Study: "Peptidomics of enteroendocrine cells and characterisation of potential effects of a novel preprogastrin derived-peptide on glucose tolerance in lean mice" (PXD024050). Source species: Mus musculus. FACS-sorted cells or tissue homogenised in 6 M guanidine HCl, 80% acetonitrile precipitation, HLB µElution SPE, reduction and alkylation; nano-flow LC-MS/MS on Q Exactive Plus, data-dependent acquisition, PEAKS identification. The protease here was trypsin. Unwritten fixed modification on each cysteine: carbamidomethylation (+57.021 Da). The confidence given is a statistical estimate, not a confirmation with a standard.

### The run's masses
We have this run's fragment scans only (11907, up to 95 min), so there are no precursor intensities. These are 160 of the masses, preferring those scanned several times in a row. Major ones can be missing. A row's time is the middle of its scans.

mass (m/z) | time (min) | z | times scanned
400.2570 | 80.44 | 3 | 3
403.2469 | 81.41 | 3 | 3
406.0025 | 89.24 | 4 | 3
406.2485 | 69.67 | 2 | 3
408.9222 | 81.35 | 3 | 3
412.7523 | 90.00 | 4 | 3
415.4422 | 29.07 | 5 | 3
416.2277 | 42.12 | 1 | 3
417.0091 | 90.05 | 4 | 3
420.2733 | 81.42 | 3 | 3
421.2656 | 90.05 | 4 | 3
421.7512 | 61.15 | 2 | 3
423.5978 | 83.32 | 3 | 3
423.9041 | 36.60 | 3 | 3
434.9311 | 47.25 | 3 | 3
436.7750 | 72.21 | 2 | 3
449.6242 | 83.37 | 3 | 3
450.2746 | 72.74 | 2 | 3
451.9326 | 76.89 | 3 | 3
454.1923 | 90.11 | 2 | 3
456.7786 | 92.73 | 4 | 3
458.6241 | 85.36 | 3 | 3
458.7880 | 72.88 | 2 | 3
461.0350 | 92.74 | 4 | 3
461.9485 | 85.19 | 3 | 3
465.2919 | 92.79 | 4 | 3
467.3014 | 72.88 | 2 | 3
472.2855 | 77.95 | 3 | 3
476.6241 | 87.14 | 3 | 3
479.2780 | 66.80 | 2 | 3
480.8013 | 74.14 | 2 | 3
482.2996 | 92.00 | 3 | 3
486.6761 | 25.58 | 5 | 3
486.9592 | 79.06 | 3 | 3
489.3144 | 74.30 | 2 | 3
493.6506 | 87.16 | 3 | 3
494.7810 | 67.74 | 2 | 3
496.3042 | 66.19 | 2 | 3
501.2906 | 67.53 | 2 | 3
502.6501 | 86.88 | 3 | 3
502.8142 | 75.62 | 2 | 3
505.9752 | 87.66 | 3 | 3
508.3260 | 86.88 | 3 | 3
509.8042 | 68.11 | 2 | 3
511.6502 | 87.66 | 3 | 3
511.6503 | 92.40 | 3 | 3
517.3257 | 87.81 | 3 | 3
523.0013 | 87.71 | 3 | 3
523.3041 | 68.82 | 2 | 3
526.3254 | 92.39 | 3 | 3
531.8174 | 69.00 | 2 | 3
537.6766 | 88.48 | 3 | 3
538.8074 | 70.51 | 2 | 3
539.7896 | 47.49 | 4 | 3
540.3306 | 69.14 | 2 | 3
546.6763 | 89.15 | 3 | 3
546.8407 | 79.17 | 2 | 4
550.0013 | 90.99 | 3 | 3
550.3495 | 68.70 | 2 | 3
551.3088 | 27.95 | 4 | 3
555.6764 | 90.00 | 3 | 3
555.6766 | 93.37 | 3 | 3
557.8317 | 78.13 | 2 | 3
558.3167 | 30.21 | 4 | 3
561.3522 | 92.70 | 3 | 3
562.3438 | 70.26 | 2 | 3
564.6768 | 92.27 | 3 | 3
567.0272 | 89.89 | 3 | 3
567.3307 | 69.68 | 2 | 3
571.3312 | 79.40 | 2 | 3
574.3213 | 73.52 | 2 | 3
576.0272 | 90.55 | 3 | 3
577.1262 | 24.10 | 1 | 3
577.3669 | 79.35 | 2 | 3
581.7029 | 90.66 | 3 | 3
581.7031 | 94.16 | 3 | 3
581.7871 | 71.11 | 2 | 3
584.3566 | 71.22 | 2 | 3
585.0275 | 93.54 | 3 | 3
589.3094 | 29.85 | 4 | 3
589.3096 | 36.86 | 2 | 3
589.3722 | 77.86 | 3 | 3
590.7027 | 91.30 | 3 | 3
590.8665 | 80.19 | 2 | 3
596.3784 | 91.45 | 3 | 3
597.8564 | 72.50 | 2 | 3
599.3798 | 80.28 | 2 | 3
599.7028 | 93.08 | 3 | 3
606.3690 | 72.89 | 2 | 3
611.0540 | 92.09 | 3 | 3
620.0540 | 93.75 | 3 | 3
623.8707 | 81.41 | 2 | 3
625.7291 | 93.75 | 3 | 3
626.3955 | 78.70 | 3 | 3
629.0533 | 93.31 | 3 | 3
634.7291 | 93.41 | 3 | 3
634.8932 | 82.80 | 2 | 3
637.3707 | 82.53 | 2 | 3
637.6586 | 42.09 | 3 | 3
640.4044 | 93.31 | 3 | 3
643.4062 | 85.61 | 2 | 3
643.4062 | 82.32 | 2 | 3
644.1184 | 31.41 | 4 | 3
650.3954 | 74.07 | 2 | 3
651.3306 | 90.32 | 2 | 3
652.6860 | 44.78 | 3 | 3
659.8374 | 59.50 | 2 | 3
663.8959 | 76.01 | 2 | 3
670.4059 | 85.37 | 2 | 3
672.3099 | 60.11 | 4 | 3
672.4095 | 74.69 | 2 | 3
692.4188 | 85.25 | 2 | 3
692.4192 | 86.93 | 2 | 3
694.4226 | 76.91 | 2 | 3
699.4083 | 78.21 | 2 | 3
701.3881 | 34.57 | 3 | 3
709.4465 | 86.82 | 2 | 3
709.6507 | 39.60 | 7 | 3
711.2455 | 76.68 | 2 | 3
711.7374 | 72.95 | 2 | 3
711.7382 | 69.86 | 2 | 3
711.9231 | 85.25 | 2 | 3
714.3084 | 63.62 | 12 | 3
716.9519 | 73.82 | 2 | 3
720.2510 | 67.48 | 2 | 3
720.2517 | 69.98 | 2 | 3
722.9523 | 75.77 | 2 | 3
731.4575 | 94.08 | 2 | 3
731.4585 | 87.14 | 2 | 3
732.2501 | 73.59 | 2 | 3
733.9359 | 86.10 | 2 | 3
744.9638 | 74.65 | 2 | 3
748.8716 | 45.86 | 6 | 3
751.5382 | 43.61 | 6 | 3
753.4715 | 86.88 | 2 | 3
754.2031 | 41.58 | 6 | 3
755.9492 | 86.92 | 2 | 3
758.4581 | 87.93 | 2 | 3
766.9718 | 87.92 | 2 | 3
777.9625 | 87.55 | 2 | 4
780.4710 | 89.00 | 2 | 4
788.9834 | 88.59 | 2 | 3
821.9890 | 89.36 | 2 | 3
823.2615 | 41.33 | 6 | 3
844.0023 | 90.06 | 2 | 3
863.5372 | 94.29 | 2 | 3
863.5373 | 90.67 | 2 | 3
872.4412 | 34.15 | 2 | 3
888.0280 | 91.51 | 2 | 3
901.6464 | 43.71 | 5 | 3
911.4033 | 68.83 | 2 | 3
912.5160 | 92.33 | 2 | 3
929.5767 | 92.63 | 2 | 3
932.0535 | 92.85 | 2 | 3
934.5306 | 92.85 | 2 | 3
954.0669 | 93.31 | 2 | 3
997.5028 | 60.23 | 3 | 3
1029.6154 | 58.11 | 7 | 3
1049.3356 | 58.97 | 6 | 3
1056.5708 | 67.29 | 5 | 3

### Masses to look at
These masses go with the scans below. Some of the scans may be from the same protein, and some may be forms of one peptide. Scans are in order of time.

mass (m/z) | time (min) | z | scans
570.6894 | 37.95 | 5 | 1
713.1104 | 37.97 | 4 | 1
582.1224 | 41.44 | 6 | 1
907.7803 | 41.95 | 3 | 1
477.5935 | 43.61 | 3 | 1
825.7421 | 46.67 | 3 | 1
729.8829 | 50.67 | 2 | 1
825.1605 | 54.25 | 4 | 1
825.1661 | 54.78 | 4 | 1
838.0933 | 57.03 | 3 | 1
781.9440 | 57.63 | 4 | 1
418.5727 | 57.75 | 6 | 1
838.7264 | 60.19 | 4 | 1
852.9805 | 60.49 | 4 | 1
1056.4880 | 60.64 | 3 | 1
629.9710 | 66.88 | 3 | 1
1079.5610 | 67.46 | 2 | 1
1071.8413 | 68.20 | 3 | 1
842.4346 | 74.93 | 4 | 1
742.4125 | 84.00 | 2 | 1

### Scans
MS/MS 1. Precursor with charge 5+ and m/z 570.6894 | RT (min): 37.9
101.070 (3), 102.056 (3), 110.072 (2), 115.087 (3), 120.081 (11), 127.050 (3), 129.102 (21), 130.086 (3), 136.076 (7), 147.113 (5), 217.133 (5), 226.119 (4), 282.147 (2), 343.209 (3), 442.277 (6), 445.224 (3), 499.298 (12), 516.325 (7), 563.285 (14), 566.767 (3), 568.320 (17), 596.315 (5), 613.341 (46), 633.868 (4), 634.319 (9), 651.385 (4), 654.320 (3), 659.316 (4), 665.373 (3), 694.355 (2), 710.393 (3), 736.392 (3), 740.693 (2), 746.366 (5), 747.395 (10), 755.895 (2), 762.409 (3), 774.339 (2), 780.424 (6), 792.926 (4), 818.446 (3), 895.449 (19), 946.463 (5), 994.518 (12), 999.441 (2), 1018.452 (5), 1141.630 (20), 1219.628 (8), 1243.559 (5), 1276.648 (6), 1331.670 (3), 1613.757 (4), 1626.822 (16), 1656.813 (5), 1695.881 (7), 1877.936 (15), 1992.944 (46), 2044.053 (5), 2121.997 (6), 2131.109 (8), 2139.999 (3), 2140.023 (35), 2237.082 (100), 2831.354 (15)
Match: SRVVGNPFDSRTEQGPQVDETQFKK
Reliability: 0.99
Alternative assignments: none close
From: Aldehyde dehydrogenase, mitochondrial (Aldh2, P47738)
Annotated peaks:
- imm. Q, 101.070
- imm. E, 102.056
- imm. F, 120.081
- y1-H2O, 129.102
- y1-NH3, 130.086
- y1, 147.113
- internal PQ, 226.119
- b3, 343.209
- b4, 442.277
- b5, 499.298
- b6-NH3, 596.315
- b6, 613.341
- y5, 651.385
- b7, 710.393
- y19^3+, 746.366
- y6-H2O, 762.409
- y6, 780.424
- y7, 895.449
- y8, 994.518
- y10, 1219.628
- y11, 1276.648
- b15-NH3, 1613.757
- y16, 1877.936
- y17, 1992.944
- y18, 2140.023
- y19, 2237.082

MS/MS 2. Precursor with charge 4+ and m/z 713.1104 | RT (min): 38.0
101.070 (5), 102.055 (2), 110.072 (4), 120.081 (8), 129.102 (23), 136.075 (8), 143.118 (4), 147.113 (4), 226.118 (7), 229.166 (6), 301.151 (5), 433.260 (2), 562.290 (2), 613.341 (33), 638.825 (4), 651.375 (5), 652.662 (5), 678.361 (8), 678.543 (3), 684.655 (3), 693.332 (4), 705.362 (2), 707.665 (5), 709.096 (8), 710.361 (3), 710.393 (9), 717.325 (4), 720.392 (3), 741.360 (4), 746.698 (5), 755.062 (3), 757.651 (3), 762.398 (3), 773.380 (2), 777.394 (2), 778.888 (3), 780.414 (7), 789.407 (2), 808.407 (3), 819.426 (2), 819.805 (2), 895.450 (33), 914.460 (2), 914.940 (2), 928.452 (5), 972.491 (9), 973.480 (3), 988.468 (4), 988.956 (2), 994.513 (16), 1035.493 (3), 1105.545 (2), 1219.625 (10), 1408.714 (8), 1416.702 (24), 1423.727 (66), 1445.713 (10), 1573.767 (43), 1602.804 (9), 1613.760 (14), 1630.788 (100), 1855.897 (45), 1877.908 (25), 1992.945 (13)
Same neutral mass as scan 1, in a different charge state and at about the same time. Shared peaks include that scan's y1, y5, y6, y7, y8, y10, y16 and y17.
Match: SRVVGNPFDSRTEQGPQVDETQFKK
Reliability: 0.99
Alternative assignments: none close
From: Aldehyde dehydrogenase, mitochondrial (Aldh2, P47738)
Annotated peaks:
- imm. Q, 101.070
- imm. E, 102.055
- imm. F, 120.081
- y1-H2O, 129.102
- y1, 147.113
- internal PQ, 226.118
- b6, 613.341
- y11^2+, 638.825
- y5, 651.375
- b7, 710.393
- b14-NH3^2+, 778.888
- y6, 780.414
- y7, 895.450
- b17^2+, 928.452
- b9, 972.491
- y17-NH3^2+, 988.468
- y8, 994.513
- b19^2+, 1035.493
- y9-NH3, 1105.545
- y10, 1219.625
- b13, 1445.713
- b14, 1573.767
- b15-NH3, 1613.760
- b15, 1630.788
- b17, 1855.897
- y16, 1877.908
- y17, 1992.945

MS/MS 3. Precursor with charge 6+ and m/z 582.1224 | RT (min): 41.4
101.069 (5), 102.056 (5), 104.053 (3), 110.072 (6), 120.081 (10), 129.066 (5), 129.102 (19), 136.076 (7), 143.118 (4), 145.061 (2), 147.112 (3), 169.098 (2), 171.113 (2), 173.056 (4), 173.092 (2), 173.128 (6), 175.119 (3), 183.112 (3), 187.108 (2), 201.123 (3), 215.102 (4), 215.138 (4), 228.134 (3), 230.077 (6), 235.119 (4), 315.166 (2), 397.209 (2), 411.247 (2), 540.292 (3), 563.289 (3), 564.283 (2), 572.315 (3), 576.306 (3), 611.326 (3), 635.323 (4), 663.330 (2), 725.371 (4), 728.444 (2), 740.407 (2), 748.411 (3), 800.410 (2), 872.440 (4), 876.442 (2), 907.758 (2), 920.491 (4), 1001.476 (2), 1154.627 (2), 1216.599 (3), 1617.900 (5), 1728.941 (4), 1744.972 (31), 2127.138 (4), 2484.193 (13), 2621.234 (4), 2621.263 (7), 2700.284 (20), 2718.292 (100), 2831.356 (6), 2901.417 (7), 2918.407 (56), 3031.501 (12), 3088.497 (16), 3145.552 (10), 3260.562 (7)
Match: GAVDGGLSIPHSTKRFPGYDSESKEFNAEVHR
Reliability: 0.99
Alternative assignments: none close
From: Large ribosomal subunit protein uL18 (Rpl5, P47962)
Annotated peaks:
- a2, 101.069
- imm. E, 102.056
- imm. H, 110.072
- imm. F, 120.081
- b2, 129.066
- imm. Y, 136.076
- internal AV-CO, 143.118
- internal DG-CO, 145.061
- internal AV, 171.113
- internal DG, 173.056
- internal LS-CO, 173.128
- y1, 175.119
- internal LS-H2O, 183.112
- internal VD-CO, 187.108
- internal LS, 201.123
- internal VD, 215.102
- b3, 228.134
- internal DGG, 230.077
- internal PH, 235.119
- internal GGLS, 315.166
- y3, 411.247
- y4, 540.292
- y5, 611.326
- y6, 725.371
- y7, 872.440
- y8, 1001.476
- y10, 1216.599
- y21, 2484.193
- y22, 2621.263
- y23-H2O, 2700.284
- y23, 2718.292
- y24, 2831.356
- y25-NH3, 2901.417
- y25, 2918.407
- y26, 3031.501
- y27, 3088.497
- y28, 3145.552
- y29, 3260.562

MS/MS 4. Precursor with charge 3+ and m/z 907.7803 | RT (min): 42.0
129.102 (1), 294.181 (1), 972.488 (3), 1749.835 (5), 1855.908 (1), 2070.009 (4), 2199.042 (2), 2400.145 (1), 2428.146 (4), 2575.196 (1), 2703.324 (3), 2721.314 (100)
Compared with scan 2, this peptide measures about 128.09 Da lighter. Recurring here: that scan's b9 and b17. Moved by the same mass: that scan's y16 to 1749.835 (y15 here).
Match: SRVVGNPFDSRTEQGPQVDETQFK
Reliability: 0.90
Alternative assignments: none close
From: Aldehyde dehydrogenase, mitochondrial (Aldh2, P47738)
Annotated peaks:
- y1-H2O, 129.102
- y2, 294.181
- b9, 972.488
- y15, 1749.835
- b17, 1855.908
- b19, 2070.009
- b20, 2199.042
- a22, 2400.145
- b22, 2428.146
- b23, 2575.196
- precursor, 2721.314

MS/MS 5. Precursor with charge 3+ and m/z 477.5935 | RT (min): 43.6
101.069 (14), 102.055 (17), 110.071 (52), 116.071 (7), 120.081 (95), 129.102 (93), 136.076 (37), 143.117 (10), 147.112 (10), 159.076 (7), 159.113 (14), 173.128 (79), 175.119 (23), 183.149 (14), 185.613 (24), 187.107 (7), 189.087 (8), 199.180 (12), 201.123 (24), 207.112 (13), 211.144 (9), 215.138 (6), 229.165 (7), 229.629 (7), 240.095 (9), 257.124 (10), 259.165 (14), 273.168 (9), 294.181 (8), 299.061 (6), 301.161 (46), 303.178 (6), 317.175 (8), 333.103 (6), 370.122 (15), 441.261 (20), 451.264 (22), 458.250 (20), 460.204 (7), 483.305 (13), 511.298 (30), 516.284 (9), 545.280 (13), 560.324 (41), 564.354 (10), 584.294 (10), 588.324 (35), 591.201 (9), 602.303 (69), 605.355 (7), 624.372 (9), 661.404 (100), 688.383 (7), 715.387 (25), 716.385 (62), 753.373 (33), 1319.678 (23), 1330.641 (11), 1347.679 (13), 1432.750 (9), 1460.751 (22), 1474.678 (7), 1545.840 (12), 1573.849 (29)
Match: AARAAFQLGSPWR
Reliability: 0.99
Alternative assignments: none close
From: Aldehyde dehydrogenase, mitochondrial (Aldh2, P47738)
Annotated peaks:
- imm. Q, 101.069
- imm. F, 120.081
- y1, 175.119
- b4^2+, 185.613
- y3^2+, 229.629
- b5, 441.261
- y3, 458.250
- y4, 545.280
- y5-H2O, 584.294
- b6, 588.324
- y5, 602.303
- a7, 688.383
- y6, 715.387
- b7, 716.385

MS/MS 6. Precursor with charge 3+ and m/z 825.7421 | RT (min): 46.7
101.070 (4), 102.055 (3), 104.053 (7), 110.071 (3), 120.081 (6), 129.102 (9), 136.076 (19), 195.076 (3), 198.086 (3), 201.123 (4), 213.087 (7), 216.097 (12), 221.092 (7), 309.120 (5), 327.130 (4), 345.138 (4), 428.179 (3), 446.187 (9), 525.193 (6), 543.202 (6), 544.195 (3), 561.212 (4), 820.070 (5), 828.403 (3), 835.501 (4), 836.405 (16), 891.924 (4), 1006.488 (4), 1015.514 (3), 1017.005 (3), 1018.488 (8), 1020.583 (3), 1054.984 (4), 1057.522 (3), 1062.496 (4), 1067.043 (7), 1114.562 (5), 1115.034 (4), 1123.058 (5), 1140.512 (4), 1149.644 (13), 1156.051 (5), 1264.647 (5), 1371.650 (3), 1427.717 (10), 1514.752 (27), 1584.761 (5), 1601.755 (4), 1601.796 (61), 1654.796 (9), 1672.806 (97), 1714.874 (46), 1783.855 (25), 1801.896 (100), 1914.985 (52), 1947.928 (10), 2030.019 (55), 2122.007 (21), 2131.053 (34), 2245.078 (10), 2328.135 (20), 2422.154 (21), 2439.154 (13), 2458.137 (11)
Match: [+42.0106]-STNTDLSLSSYDEGQGSKFIRK
Reliability: 0.99
Alternative assignments: none close
From: HIG1 domain family member 1A, mitochondrial (Higd1a, Q9JLR9)
Annotated peaks:
- imm. Q, 101.070
- a1, 102.055
- imm. F, 120.081
- y1-H2O, 129.102
- imm. Y, 136.076
- internal TN-H2O, 198.086
- internal LS, 201.123
- b2-H2O, 213.087
- internal TN, 216.097
- b3-H2O, 327.130
- b3, 345.138
- b4-H2O, 428.179
- b4, 446.187
- b5-H2O, 543.202
- b5-NH3, 544.195
- b5, 561.212
- precursor-NH3^3+, 820.070
- y7, 835.501
- y18-H2O^2+, 1006.488
- y18^2+, 1015.514
- y9, 1020.583
- y19-NH3^2+, 1057.522
- y20-NH3^2+, 1114.562
- y20^2+, 1123.058
- y10, 1149.644
- b21-H2O^2+, 1156.051
- y11, 1264.647
- y12, 1427.717
- y13, 1514.752
- y14-NH3, 1584.761
- y14, 1601.796
- y15, 1714.874
- y16-H2O, 1783.855
- y16, 1801.896
- y17, 1914.985
- y18, 2030.019
- y19, 2131.053
- y20, 2245.078
- y21-H2O, 2328.135

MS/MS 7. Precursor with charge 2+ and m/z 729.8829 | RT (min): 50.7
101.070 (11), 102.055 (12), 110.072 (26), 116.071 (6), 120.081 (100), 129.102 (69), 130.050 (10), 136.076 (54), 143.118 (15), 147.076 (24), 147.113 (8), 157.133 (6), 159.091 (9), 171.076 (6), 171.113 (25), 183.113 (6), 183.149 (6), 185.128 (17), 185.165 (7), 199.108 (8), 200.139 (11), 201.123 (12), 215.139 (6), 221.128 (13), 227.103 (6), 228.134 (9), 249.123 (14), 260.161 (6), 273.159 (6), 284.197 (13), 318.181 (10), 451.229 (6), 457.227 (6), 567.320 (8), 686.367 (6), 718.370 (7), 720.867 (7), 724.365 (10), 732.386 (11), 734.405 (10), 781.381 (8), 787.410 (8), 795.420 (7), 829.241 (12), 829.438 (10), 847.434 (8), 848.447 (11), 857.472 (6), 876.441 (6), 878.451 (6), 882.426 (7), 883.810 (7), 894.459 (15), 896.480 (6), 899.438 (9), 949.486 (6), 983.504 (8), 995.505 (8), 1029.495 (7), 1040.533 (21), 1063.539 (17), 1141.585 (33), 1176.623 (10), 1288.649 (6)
Match: VAFTGSTEVGHLIQ
Reliability: 0.99
Alternative assignments: none close
From: Aldehyde dehydrogenase, mitochondrial (Aldh2, P47738) (or a close relative)
Annotated peaks:
- imm. Q, 101.070
- imm. E, 102.055
- imm. H, 110.072
- imm. F, 120.081
- y1-NH3, 130.050
- a2, 143.118
- y1, 147.076
- b2, 171.113
- y2, 260.161
- b3, 318.181
- y5, 567.320
- precursor-H2O^2+, 720.867
- y7, 795.420
- y8, 896.480
- y9, 983.504
- y10, 1040.533
- y11, 1141.585
- y12, 1288.649

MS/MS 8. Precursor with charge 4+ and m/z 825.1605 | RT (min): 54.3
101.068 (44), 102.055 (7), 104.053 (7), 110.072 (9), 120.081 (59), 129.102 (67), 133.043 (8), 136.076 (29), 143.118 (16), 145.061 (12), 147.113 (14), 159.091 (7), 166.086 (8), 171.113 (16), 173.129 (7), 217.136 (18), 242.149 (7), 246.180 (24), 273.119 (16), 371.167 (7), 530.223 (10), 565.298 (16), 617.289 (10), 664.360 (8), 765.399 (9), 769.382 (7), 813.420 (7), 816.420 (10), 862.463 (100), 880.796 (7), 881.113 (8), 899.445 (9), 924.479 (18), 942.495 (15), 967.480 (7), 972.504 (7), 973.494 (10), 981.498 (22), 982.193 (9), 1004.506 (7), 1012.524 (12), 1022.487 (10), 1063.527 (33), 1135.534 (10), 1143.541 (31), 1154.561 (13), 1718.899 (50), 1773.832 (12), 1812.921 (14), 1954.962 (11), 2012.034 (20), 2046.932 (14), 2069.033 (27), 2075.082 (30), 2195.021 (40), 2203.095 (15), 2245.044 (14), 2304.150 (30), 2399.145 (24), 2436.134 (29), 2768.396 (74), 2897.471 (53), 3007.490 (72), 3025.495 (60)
Match: SGQQEGAKLLCGGGAAADRGYFIQPTVFGDVK
Reliability: 0.99
Alternative assignments: none close
From: Aldehyde dehydrogenase, mitochondrial (Aldh2, P47738)
Annotated peaks:
- imm. E, 102.055
- imm. F, 120.081
- y1-H2O, 129.102
- imm. C(cam), 133.043
- imm. Y, 136.076
- b2, 145.061
- y1, 147.113
- internal IQ, 242.149
- y2, 246.180
- b3, 273.119
- b5, 530.223
- y5, 565.298
- internal PTVFGD, 617.289
- y6, 664.360
- y7, 765.399
- y8, 862.463
- y25^3+, 880.796
- b9, 899.445
- y17^2+, 942.495
- y9-H2O, 972.504
- y9-NH3, 973.494
- b10, 1012.524
- y21^2+, 1063.527
- y22^2+, 1143.541
- b23^2+, 1154.561
- y16, 1812.921
- y19, 2012.034
- y20, 2069.033
- b22, 2195.021
- y23, 2399.145
- b24, 2436.134
- y27, 2768.396
- y28, 2897.471
- y29-H2O, 3007.490
- y29, 3025.495

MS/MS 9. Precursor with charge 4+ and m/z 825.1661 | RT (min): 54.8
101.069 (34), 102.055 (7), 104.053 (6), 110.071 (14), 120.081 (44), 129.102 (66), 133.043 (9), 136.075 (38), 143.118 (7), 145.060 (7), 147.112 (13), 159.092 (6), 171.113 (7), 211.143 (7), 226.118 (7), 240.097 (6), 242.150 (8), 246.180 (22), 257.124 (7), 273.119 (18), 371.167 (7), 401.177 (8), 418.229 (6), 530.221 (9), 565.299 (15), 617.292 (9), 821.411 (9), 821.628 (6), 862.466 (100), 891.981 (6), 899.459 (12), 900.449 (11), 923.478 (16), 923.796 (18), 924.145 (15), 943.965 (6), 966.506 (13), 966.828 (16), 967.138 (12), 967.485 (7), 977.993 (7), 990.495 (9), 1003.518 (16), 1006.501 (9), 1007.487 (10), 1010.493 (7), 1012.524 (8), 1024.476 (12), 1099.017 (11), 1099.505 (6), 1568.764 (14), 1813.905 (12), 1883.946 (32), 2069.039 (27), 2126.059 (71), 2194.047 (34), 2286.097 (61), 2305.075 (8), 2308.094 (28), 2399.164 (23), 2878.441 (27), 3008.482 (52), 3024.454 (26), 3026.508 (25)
The same precursor as scan 8. Recurring here: scan 8's b9, b10, y1, y2, y5, y8, y20 and y23.
Match: SGQQEGAKLLCGGGAAADRGYFIQPTVFGDVK
Reliability: 0.99
Alternative assignments: none close
From: Aldehyde dehydrogenase, mitochondrial (Aldh2, P47738)
Annotated peaks:
- imm. Q, 101.069
- imm. E, 102.055
- imm. F, 120.081
- y1-H2O, 129.102
- imm. C(cam), 133.043
- imm. Y, 136.075
- b2, 145.060
- y1, 147.112
- internal QP, 226.118
- internal IQ, 242.150
- y2, 246.180
- internal QQ, 257.124
- b3, 273.119
- b4, 401.177
- y4, 418.229
- b5, 530.221
- y5, 565.299
- internal PTVFGD, 617.292
- y8, 862.466
- b9, 899.459
- y27^3+, 923.478
- y28^3+, 966.506
- y18^2+, 977.993
- y19^2+, 1006.501
- b10, 1012.524
- b21^2+, 1024.476
- y30-NH3^2+, 1568.764
- y17, 1883.946
- y20, 2069.039
- y21, 2126.059
- y22, 2286.097
- b23, 2308.094
- y23, 2399.164
- y29-NH3, 3008.482

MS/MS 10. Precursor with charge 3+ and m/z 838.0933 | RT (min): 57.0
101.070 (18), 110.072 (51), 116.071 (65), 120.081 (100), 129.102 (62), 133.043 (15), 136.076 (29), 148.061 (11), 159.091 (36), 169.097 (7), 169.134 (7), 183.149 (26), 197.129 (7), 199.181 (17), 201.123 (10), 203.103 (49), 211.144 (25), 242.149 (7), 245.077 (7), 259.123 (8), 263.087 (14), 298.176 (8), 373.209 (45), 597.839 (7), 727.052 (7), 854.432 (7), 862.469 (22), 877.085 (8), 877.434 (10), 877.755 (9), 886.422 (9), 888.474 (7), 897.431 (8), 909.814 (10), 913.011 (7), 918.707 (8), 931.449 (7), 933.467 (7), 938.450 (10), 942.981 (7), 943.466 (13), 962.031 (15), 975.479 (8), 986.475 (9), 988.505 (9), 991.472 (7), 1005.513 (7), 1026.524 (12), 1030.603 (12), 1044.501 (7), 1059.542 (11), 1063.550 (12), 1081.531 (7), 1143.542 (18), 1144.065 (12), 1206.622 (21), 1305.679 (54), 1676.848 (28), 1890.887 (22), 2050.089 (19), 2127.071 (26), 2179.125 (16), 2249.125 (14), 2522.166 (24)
Against scan 8, the neutral mass is about 785.35 Da lighter. Recurring here: that scan's y8, y21^2+ and y22^2+.
Match: LLCGGGAAADRGYFIQPTVFGDVK
Reliability: 0.60
Alternative assignments: none close
From: Aldehyde dehydrogenase, mitochondrial (Aldh2, P47738), if the peptide is right
Annotated peaks:
- imm. Q, 101.070
- imm. F, 120.081
- y1-H2O, 129.102
- imm. C(cam), 133.043
- imm. Y, 136.076
- a2, 199.181
- internal PTV, 298.176
- y8, 862.469
- b10, 886.422
- y17-H2O^2+, 933.467
- y20-NH3^2+, 1026.524
- y21^2+, 1063.550
- b12-H2O, 1081.531
- y22^2+, 1143.542
- b22-H2O, 2249.125

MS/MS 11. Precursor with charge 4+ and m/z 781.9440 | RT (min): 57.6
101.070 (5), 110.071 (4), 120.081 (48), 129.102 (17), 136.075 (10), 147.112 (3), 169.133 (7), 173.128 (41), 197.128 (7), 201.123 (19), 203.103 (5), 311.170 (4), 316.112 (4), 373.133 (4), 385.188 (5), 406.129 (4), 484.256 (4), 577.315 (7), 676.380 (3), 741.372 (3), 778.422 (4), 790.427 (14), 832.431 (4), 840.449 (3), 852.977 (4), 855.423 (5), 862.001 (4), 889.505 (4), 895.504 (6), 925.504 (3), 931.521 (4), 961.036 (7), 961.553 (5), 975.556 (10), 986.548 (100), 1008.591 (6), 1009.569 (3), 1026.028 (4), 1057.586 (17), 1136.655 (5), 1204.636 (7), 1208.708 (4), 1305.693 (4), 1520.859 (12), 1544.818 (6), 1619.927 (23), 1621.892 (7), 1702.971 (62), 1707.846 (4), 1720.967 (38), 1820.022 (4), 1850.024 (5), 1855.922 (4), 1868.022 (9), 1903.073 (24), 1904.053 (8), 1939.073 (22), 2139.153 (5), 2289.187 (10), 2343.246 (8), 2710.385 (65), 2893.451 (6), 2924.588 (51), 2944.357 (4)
Match: TVPVGRVETGVLKPGMVVTFAPVNVTTEVK
Reliability: 0.90
Alternative assignments: none close
From: Elongation factor 1-alpha 1 (Eef1a1, P10126)
Annotated peaks:
- imm. F, 120.081
- y1-H2O, 129.102
- y1, 147.112
- internal VP-CO, 169.133
- a2, 173.128
- internal VP, 197.128
- b2, 201.123
- internal TT, 203.103
- internal PVN, 311.170
- internal PGMV, 385.188
- internal PGMVV, 484.256
- y5, 577.315
- y6, 676.380
- y7, 790.427
- y8, 889.505
- b19^2+, 961.036
- y28^3+, 975.556
- y9, 986.548
- y10, 1057.586
- y11, 1204.636
- b12, 1208.708
- y12, 1305.693
- b16, 1621.892
- b17-H2O, 1702.971
- b17, 1720.967
- b18, 1820.022
- b19-H2O, 1903.073
- b19-NH3, 1904.053
- b21, 2139.153
- y28, 2924.588

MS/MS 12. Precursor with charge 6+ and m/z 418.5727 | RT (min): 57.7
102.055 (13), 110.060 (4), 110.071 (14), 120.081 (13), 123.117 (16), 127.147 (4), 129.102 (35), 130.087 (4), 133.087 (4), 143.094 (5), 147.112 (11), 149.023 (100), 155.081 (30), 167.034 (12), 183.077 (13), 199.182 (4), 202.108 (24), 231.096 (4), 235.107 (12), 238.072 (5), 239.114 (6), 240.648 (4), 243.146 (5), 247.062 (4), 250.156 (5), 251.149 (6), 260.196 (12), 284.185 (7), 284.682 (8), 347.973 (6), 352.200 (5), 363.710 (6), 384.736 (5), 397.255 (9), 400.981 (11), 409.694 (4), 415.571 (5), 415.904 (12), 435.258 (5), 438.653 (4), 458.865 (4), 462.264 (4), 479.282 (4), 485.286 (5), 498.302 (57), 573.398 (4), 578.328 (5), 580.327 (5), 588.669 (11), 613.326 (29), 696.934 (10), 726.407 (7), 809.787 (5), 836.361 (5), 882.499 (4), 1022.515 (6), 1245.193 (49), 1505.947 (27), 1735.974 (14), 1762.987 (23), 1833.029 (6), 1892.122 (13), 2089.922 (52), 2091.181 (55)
Match: QATENAKEEVKRILGLLDTHLK
Reliability: 0.90
Alternative assignments: none close
From: Elongation factor 1-gamma (Eef1g, Q9D8N0)
Annotated peaks:
- imm. E, 102.055
- imm. H, 110.071
- y1-H2O, 129.102
- y1-NH3, 130.087
- y1, 147.112
- b2-NH3, 183.077
- y4-H2O^2+, 240.648
- y2, 260.196
- y6^2+, 363.710
- y3, 397.255
- precursor-H2O^6+, 415.571
- y4, 498.302
- y5, 613.326
- y6, 726.407
- y13, 1505.947
- b16-H2O, 1762.987
- y16, 1892.122

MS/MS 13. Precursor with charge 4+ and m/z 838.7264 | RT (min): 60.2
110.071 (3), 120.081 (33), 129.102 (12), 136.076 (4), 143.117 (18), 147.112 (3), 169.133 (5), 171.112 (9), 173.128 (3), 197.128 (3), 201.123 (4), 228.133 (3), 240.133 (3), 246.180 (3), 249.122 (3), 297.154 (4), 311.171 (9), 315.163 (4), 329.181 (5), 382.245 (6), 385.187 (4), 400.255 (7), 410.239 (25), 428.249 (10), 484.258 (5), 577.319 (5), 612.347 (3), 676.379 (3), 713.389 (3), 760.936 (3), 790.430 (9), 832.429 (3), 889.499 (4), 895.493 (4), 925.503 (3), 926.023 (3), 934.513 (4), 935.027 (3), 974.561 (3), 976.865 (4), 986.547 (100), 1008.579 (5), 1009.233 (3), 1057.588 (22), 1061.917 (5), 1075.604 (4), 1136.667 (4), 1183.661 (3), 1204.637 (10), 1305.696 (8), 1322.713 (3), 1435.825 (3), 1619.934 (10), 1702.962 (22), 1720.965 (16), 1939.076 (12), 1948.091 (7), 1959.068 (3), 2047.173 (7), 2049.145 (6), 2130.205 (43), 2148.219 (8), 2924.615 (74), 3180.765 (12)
Against scan 11, the neutral mass is about 227.13 Da heavier. Recurring here: scan 11's y6, y7, y8, y9, y10, y11, y12 and y28. Moved by the same mass: that scan's b2 to 428.249 (b5 here), b12 to 1435.825 (b15 here), b17 to 1948.091 (b20 here), b18 to 2047.173 (b21 here).
Match: GIGTVPVGRVETGVLKPGMVVTFAPVNVTTEVK
Reliability: 0.99
Alternative assignments: none close
From: Elongation factor 1-alpha 1 (Eef1a1, P10126)
Annotated peaks:
- imm. F, 120.081
- y1-H2O, 129.102
- a2, 143.117
- y1, 147.112
- internal VP-CO, 169.133
- b2, 171.112
- internal TV-CO, 173.128
- internal VP, 197.128
- internal TV, 201.123
- b3, 228.133
- y2, 246.180
- internal TF, 249.122
- internal NVT-H2O, 297.154
- b4-H2O, 311.171
- internal NVT, 315.163
- b4, 329.181
- internal PGMV, 385.187
- a5, 400.255
- b5-H2O, 410.239
- b5, 428.249
- internal PGMVV, 484.258
- y5, 577.319
- b13^2+, 612.347
- y6, 676.379
- y7, 790.430
- y8, 889.499
- b20^2+, 974.561
- y9, 986.547
- y29^3+, 1008.579
- y10, 1057.588
- b24^2+, 1183.661
- y11, 1204.637
- y12, 1305.696
- b15, 1435.825
- b20, 1948.091
- b21, 2047.173
- b22-H2O, 2130.205
- b22, 2148.219
- y28, 2924.615

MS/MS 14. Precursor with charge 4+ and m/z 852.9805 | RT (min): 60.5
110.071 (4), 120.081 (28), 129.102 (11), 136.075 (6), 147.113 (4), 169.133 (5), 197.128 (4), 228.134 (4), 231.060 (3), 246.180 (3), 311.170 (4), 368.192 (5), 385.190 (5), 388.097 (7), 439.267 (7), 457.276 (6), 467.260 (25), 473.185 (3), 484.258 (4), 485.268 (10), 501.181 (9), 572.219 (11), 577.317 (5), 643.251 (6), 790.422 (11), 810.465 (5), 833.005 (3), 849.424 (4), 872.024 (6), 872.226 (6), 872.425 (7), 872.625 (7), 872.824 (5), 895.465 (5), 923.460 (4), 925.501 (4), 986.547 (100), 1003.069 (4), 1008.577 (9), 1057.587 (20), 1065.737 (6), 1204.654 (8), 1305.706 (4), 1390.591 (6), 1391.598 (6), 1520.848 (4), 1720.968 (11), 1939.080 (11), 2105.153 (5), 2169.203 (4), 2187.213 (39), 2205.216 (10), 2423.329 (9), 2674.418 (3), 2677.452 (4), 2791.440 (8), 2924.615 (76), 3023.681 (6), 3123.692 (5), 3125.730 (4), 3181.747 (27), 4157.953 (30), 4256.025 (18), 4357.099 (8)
Compared with scan 13, the neutral mass is about 57.02 Da heavier. Recurring here: scan 13's y5, y7, y9, y10, y11, y12, y28 and y29^3+. Shifted by that mass, divided by the ion's charge: scan 13's b2 to 228.134 (b3 here), b5 to 485.268 (b6 here), b20^2+ to 1003.069 (b21^2+ here), b22 to 2205.216 (b23 here).
Match: GGIGTVPVGRVETGVLKPGMVVTFAPVNVTTEVK
Reliability: 0.90
Alternative assignments: none close
From: Elongation factor 1-alpha 1 (Eef1a1, P10126)
Annotated peaks:
- imm. F, 120.081
- y1-H2O, 129.102
- y1, 147.113
- internal VP-CO, 169.133
- internal VP, 197.128
- b3, 228.134
- y2, 246.180
- internal PVN, 311.170
- b5-H2O, 368.192
- internal PGMV, 385.190
- a6, 457.276
- b6-H2O, 467.260
- internal PGMVV, 484.258
- b6, 485.268
- y5, 577.317
- y7, 790.422
- y9, 986.547
- b21^2+, 1003.069
- y29^3+, 1008.577
- y10, 1057.587
- y11, 1204.654
- y12, 1305.706
- y21-NH3, 2169.203
- b23-H2O, 2187.213
- b23, 2205.216
- b25, 2423.329
- y28, 2924.615
- y29, 3023.681
- y31, 3181.747

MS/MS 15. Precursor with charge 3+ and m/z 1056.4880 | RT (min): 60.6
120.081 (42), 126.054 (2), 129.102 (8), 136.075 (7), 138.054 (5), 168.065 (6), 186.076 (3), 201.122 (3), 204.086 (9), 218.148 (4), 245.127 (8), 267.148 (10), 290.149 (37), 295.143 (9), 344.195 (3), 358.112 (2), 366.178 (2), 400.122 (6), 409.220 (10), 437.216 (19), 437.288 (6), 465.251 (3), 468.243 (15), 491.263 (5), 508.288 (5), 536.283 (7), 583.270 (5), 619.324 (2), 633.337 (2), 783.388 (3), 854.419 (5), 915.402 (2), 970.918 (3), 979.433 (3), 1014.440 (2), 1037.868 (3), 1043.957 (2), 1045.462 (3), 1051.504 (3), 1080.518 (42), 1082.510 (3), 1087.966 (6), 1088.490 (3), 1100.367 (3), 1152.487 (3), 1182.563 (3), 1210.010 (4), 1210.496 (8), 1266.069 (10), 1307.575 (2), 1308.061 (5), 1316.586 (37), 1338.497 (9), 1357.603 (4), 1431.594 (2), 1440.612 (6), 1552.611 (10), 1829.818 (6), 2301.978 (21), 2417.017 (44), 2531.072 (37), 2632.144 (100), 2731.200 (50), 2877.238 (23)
Match: AAFFVTLDESEQGYREEDPEASIDSYAK
Reliability: 0.90
Alternative assignments: none close
From: Carnitine O-palmitoyltransferase 1, liver isoform (Cpt1a, P97742)
Annotated peaks:
- imm. F, 120.081
- y1-H2O, 129.102
- imm. Y, 136.075
- y2-NH3, 201.122
- y2, 218.148
- internal FF-CO, 267.148
- b3, 290.149
- internal FF, 295.143
- internal AFF, 366.178
- a4, 409.220
- b4, 437.216
- y4, 468.243
- a5, 508.288
- b5, 536.283
- y5, 583.270
- b6-H2O, 619.324
- y7, 783.388
- y8, 854.419
- y16^2+, 915.402
- y17-NH3^2+, 970.918
- y17^2+, 979.433
- y18^2+, 1043.957
- y10, 1080.518
- y12-NH3, 1307.575
- y23-NH3^2+, 1308.061
- y23^2+, 1316.586
- y24-NH3^2+, 1357.603
- y16, 1829.818
- y22, 2531.072
- y23, 2632.144
- y24, 2731.200

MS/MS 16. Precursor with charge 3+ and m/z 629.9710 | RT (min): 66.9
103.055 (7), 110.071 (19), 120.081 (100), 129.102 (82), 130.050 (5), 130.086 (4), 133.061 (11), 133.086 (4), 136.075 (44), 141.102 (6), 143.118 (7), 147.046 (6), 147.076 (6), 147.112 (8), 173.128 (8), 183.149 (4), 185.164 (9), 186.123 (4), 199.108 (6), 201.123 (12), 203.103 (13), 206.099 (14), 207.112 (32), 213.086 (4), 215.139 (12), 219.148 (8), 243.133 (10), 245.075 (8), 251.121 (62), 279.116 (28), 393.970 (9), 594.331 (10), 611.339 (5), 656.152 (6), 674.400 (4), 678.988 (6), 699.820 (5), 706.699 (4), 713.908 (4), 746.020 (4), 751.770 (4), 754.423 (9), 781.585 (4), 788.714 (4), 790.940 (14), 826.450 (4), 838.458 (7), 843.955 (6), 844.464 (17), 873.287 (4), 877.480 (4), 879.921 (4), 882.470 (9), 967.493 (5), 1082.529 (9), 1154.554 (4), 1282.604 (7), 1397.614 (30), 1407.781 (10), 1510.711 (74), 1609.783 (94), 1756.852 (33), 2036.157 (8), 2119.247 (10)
Match: MFVLDEADEMLSRGFK
Reliability: 0.99
Alternative assignments: none close
From: Eukaryotic initiation factor 4A-I (Eif4a1, P60843) (or a close relative)
Annotated peaks:
- imm. F, 120.081
- y1-H2O, 129.102
- y1-NH3, 130.086
- y1, 147.112
- internal LS-CO, 173.128
- internal LS, 201.123
- internal DE, 245.075
- a2, 251.121
- b2, 279.116
- y5, 594.331
- y7, 838.458
- y8, 967.493
- y9, 1082.529
- y11, 1282.604
- y13, 1510.711
- y14, 1609.783
- y15, 1756.852

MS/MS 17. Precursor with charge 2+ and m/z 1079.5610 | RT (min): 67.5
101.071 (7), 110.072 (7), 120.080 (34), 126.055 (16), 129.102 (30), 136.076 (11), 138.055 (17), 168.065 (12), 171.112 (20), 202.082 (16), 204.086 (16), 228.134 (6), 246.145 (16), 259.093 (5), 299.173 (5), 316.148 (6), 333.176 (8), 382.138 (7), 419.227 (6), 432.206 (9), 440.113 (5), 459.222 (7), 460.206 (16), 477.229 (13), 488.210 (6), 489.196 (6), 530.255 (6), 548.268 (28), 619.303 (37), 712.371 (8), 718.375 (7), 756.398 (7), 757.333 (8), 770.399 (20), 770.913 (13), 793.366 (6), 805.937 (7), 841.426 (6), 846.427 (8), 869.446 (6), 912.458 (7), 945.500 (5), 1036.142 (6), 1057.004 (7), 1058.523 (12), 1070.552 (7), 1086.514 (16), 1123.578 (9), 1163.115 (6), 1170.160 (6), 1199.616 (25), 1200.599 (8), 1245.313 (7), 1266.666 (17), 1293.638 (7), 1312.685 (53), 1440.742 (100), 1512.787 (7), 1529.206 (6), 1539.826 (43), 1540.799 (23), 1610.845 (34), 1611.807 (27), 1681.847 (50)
Against scan 7, the neutral mass is about 699.36 Da heavier. Recurring here: scan 7's b2. Shifted by that mass: that scan's y1 to 846.427 (y9 here), y5 to 1266.666 (y13 here).
Match: VAFTGSTEVGHLIQVAAGSSNL
Reliability: 0.99
Alternative assignments: none close
From: Aldehyde dehydrogenase, mitochondrial (Aldh2, P47738)
Annotated peaks:
- imm. Q, 101.071
- imm. H, 110.072
- imm. F, 120.080
- b2, 171.112
- internal SN, 202.082
- y2-H2O, 228.134
- y2, 246.145
- y3-NH3, 316.148
- y3, 333.176
- b4, 419.227
- y5-H2O, 459.222
- y5-NH3, 460.206
- y5, 477.229
- y6-H2O, 530.255
- y6, 548.268
- y7, 619.303
- b14-NH3^2+, 712.371
- y8, 718.375
- b15^2+, 770.399
- b8, 793.366
- b16^2+, 805.937
- y9, 846.427
- y19-NH3^2+, 912.458
- a11, 1058.523
- precursor-H2O^2+, 1070.552
- b11, 1086.514
- b12, 1199.616
- y13, 1266.666
- b13, 1312.685
- b14, 1440.742
- b15, 1539.826
- b16, 1610.845

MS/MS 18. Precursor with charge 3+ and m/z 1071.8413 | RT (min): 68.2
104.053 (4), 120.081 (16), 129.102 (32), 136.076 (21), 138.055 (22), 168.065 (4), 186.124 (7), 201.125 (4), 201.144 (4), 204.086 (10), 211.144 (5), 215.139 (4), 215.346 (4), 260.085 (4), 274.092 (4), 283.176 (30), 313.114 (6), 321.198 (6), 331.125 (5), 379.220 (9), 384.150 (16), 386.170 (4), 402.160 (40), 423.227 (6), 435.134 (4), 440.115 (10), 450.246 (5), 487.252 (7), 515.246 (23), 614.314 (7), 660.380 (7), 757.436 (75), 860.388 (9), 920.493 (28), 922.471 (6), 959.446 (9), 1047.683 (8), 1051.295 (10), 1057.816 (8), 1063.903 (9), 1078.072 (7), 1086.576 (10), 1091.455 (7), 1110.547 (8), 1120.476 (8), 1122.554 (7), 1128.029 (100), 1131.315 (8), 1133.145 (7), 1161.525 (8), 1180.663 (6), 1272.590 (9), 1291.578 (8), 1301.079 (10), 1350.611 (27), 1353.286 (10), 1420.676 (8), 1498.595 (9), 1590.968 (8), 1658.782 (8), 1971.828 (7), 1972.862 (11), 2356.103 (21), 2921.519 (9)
Match: SGDAAIVDMVPGKPMCVESFSDYPPLGRFA
Reliability: 0.90
Alternative assignments: none close
From: Elongation factor 1-alpha 1 (Eef1a1, P10126)
Annotated peaks:
- imm. M, 104.053
- imm. F, 120.081
- imm. Y, 136.076
- internal GK, 186.124
- internal PL, 211.144
- b3, 260.085
- internal PGK, 283.176
- b4-H2O, 313.114
- b4, 331.125
- y7^2+, 379.220
- b5-H2O, 384.150
- b5, 402.160
- y4, 450.246
- a6, 487.252
- b6, 515.246
- b7, 614.314
- y6, 660.380
- y7, 757.436
- b9, 860.388
- y8, 920.493
- b10, 959.446
- y10, 1122.554
- y20^2+, 1128.029
- y23-H2O^2+, 1291.578
- y17, 1972.862

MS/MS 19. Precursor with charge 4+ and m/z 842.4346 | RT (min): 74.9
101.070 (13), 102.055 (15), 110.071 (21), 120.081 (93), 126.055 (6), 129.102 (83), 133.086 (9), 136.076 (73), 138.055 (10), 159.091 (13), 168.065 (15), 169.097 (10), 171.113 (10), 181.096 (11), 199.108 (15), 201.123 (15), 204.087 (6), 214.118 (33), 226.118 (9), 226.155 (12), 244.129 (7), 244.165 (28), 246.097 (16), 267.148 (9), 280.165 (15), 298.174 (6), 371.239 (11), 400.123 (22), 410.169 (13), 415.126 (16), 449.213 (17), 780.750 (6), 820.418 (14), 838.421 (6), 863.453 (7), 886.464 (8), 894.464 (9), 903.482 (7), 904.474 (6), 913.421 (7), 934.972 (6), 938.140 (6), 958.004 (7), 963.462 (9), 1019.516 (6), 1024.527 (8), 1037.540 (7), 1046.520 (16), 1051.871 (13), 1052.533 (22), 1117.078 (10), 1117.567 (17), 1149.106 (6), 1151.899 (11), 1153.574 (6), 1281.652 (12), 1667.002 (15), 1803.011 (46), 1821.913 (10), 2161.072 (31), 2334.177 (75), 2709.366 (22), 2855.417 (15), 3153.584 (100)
Match: VNPTVFFDITADDEPLGRVSFELFADKVPK
Reliability: 0.90
Alternative assignments: none close
From: Peptidyl-prolyl cis-trans isomerase A (Ppia, P17742)
Annotated peaks:
- imm. E, 102.055
- imm. F, 120.081
- y1-H2O, 129.102
- b2, 214.118
- y2-H2O, 226.155
- y2, 244.165
- internal PTV-H2O, 280.165
- internal PTV, 298.174
- internal FFD, 410.169
- y27^3+, 1019.516
- y28^3+, 1051.871
- y20^2+, 1117.078
- y23^2+, 1281.652
- y16, 1803.011
- y21, 2334.177
- y24, 2709.366
- y28, 3153.584

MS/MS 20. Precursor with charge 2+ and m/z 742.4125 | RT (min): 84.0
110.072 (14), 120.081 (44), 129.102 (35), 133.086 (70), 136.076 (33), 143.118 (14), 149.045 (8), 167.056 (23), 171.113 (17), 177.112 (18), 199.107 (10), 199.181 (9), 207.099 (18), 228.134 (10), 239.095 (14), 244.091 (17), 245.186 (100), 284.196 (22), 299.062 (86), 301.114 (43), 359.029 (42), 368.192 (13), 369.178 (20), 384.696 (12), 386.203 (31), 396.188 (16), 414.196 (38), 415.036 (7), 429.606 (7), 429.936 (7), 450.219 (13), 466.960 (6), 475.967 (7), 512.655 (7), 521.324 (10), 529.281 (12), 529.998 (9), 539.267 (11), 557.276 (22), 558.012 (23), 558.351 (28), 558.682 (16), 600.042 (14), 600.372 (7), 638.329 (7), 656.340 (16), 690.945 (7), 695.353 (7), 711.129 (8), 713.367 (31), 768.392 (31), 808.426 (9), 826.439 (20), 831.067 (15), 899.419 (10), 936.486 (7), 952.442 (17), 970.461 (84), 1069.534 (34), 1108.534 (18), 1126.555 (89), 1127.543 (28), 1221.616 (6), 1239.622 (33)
Match: QDGIPTVGMAVGILL
Reliability: 0.99
Alternative assignments: none close
From: Cadherin-17 (Cdh17, Q9R100)
Annotated peaks:
- internal AVG, 228.134
- b2, 244.091
- y2, 245.186
- internal GIL, 284.196
- b3, 301.114
- a4, 386.203
- b4-H2O, 396.188
- b4, 414.196
- internal PTVGMA, 557.276
- b8, 768.392
- b9, 899.419
- b10-H2O, 952.442
- b10, 970.461
- b11, 1069.534
- b12-H2O, 1108.534
- b12, 1126.555
- b13-H2O, 1221.616
- b13, 1239.622

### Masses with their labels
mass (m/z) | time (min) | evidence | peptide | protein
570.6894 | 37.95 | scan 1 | SRVVGNPFDSRTEQGPQVDETQFKK | Aldh2
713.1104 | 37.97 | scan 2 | SRVVGNPFDSRTEQGPQVDETQFKK | Aldh2
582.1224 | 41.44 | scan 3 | GAVDGGLSIPHSTKRFPGYDSESKEFNAEVHR | Rpl5
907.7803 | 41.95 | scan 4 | SRVVGNPFDSRTEQGPQVDETQFK | Aldh2
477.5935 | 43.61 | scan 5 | AARAAFQLGSPWR | Aldh2
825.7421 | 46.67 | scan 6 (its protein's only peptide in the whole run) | [+42.0106]-STNTDLSLSSYDEGQGSKFIRK | Higd1a (rests on one peptide)
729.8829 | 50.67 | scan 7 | VAFTGSTEVGHLIQ | Aldh2 (or a close relative)
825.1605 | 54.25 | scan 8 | SGQQEGAKLLCGGGAAADRGYFIQPTVFGDVK | Aldh2
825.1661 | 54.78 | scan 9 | SGQQEGAKLLCGGGAAADRGYFIQPTVFGDVK | Aldh2
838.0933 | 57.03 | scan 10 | LLCGGGAAADRGYFIQPTVFGDVK (uncertain) | Aldh2, if the peptide is right
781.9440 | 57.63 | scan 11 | TVPVGRVETGVLKPGMVVTFAPVNVTTEVK | Eef1a1
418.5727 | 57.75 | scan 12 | QATENAKEEVKRILGLLDTHLK | Eef1g
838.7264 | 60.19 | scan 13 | GIGTVPVGRVETGVLKPGMVVTFAPVNVTTEVK | Eef1a1
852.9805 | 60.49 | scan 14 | GGIGTVPVGRVETGVLKPGMVVTFAPVNVTTEVK | Eef1a1
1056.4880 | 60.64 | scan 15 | AAFFVTLDESEQGYREEDPEASIDSYAK | Cpt1a
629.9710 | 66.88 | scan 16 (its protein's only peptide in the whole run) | MFVLDEADEMLSRGFK | Eif4a1 (or a close relative) (rests on one peptide)
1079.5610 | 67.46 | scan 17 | VAFTGSTEVGHLIQVAAGSSNL | Aldh2
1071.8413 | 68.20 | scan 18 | SGDAAIVDMVPGKPMCVESFSDYPPLGRFA | Eef1a1
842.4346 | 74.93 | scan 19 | VNPTVFFDITADDEPLGRVSFELFADKVPK | Ppia
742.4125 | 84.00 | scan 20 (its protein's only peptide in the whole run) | QDGIPTVGMAVGILL | Cdh17 (rests on one peptide)

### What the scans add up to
- Scans 1, 2, 4, 5, 7, 8, 9 and 17: 6 peptides of Aldehyde dehydrogenase, mitochondrial (Aldh2, P47738). These scans cover residues 84-96, 260-281, 347-371 and 378-409 of its 519 residues. 1 of the peptides could also come from a close relative. Scan 10 may belong here too.
- Scans 11, 13, 14 and 18: 4 peptides of Elongation factor 1-alpha 1 (Eef1a1, P10126). These scans cover residues 257-290 and 396-425 of its 462 residues.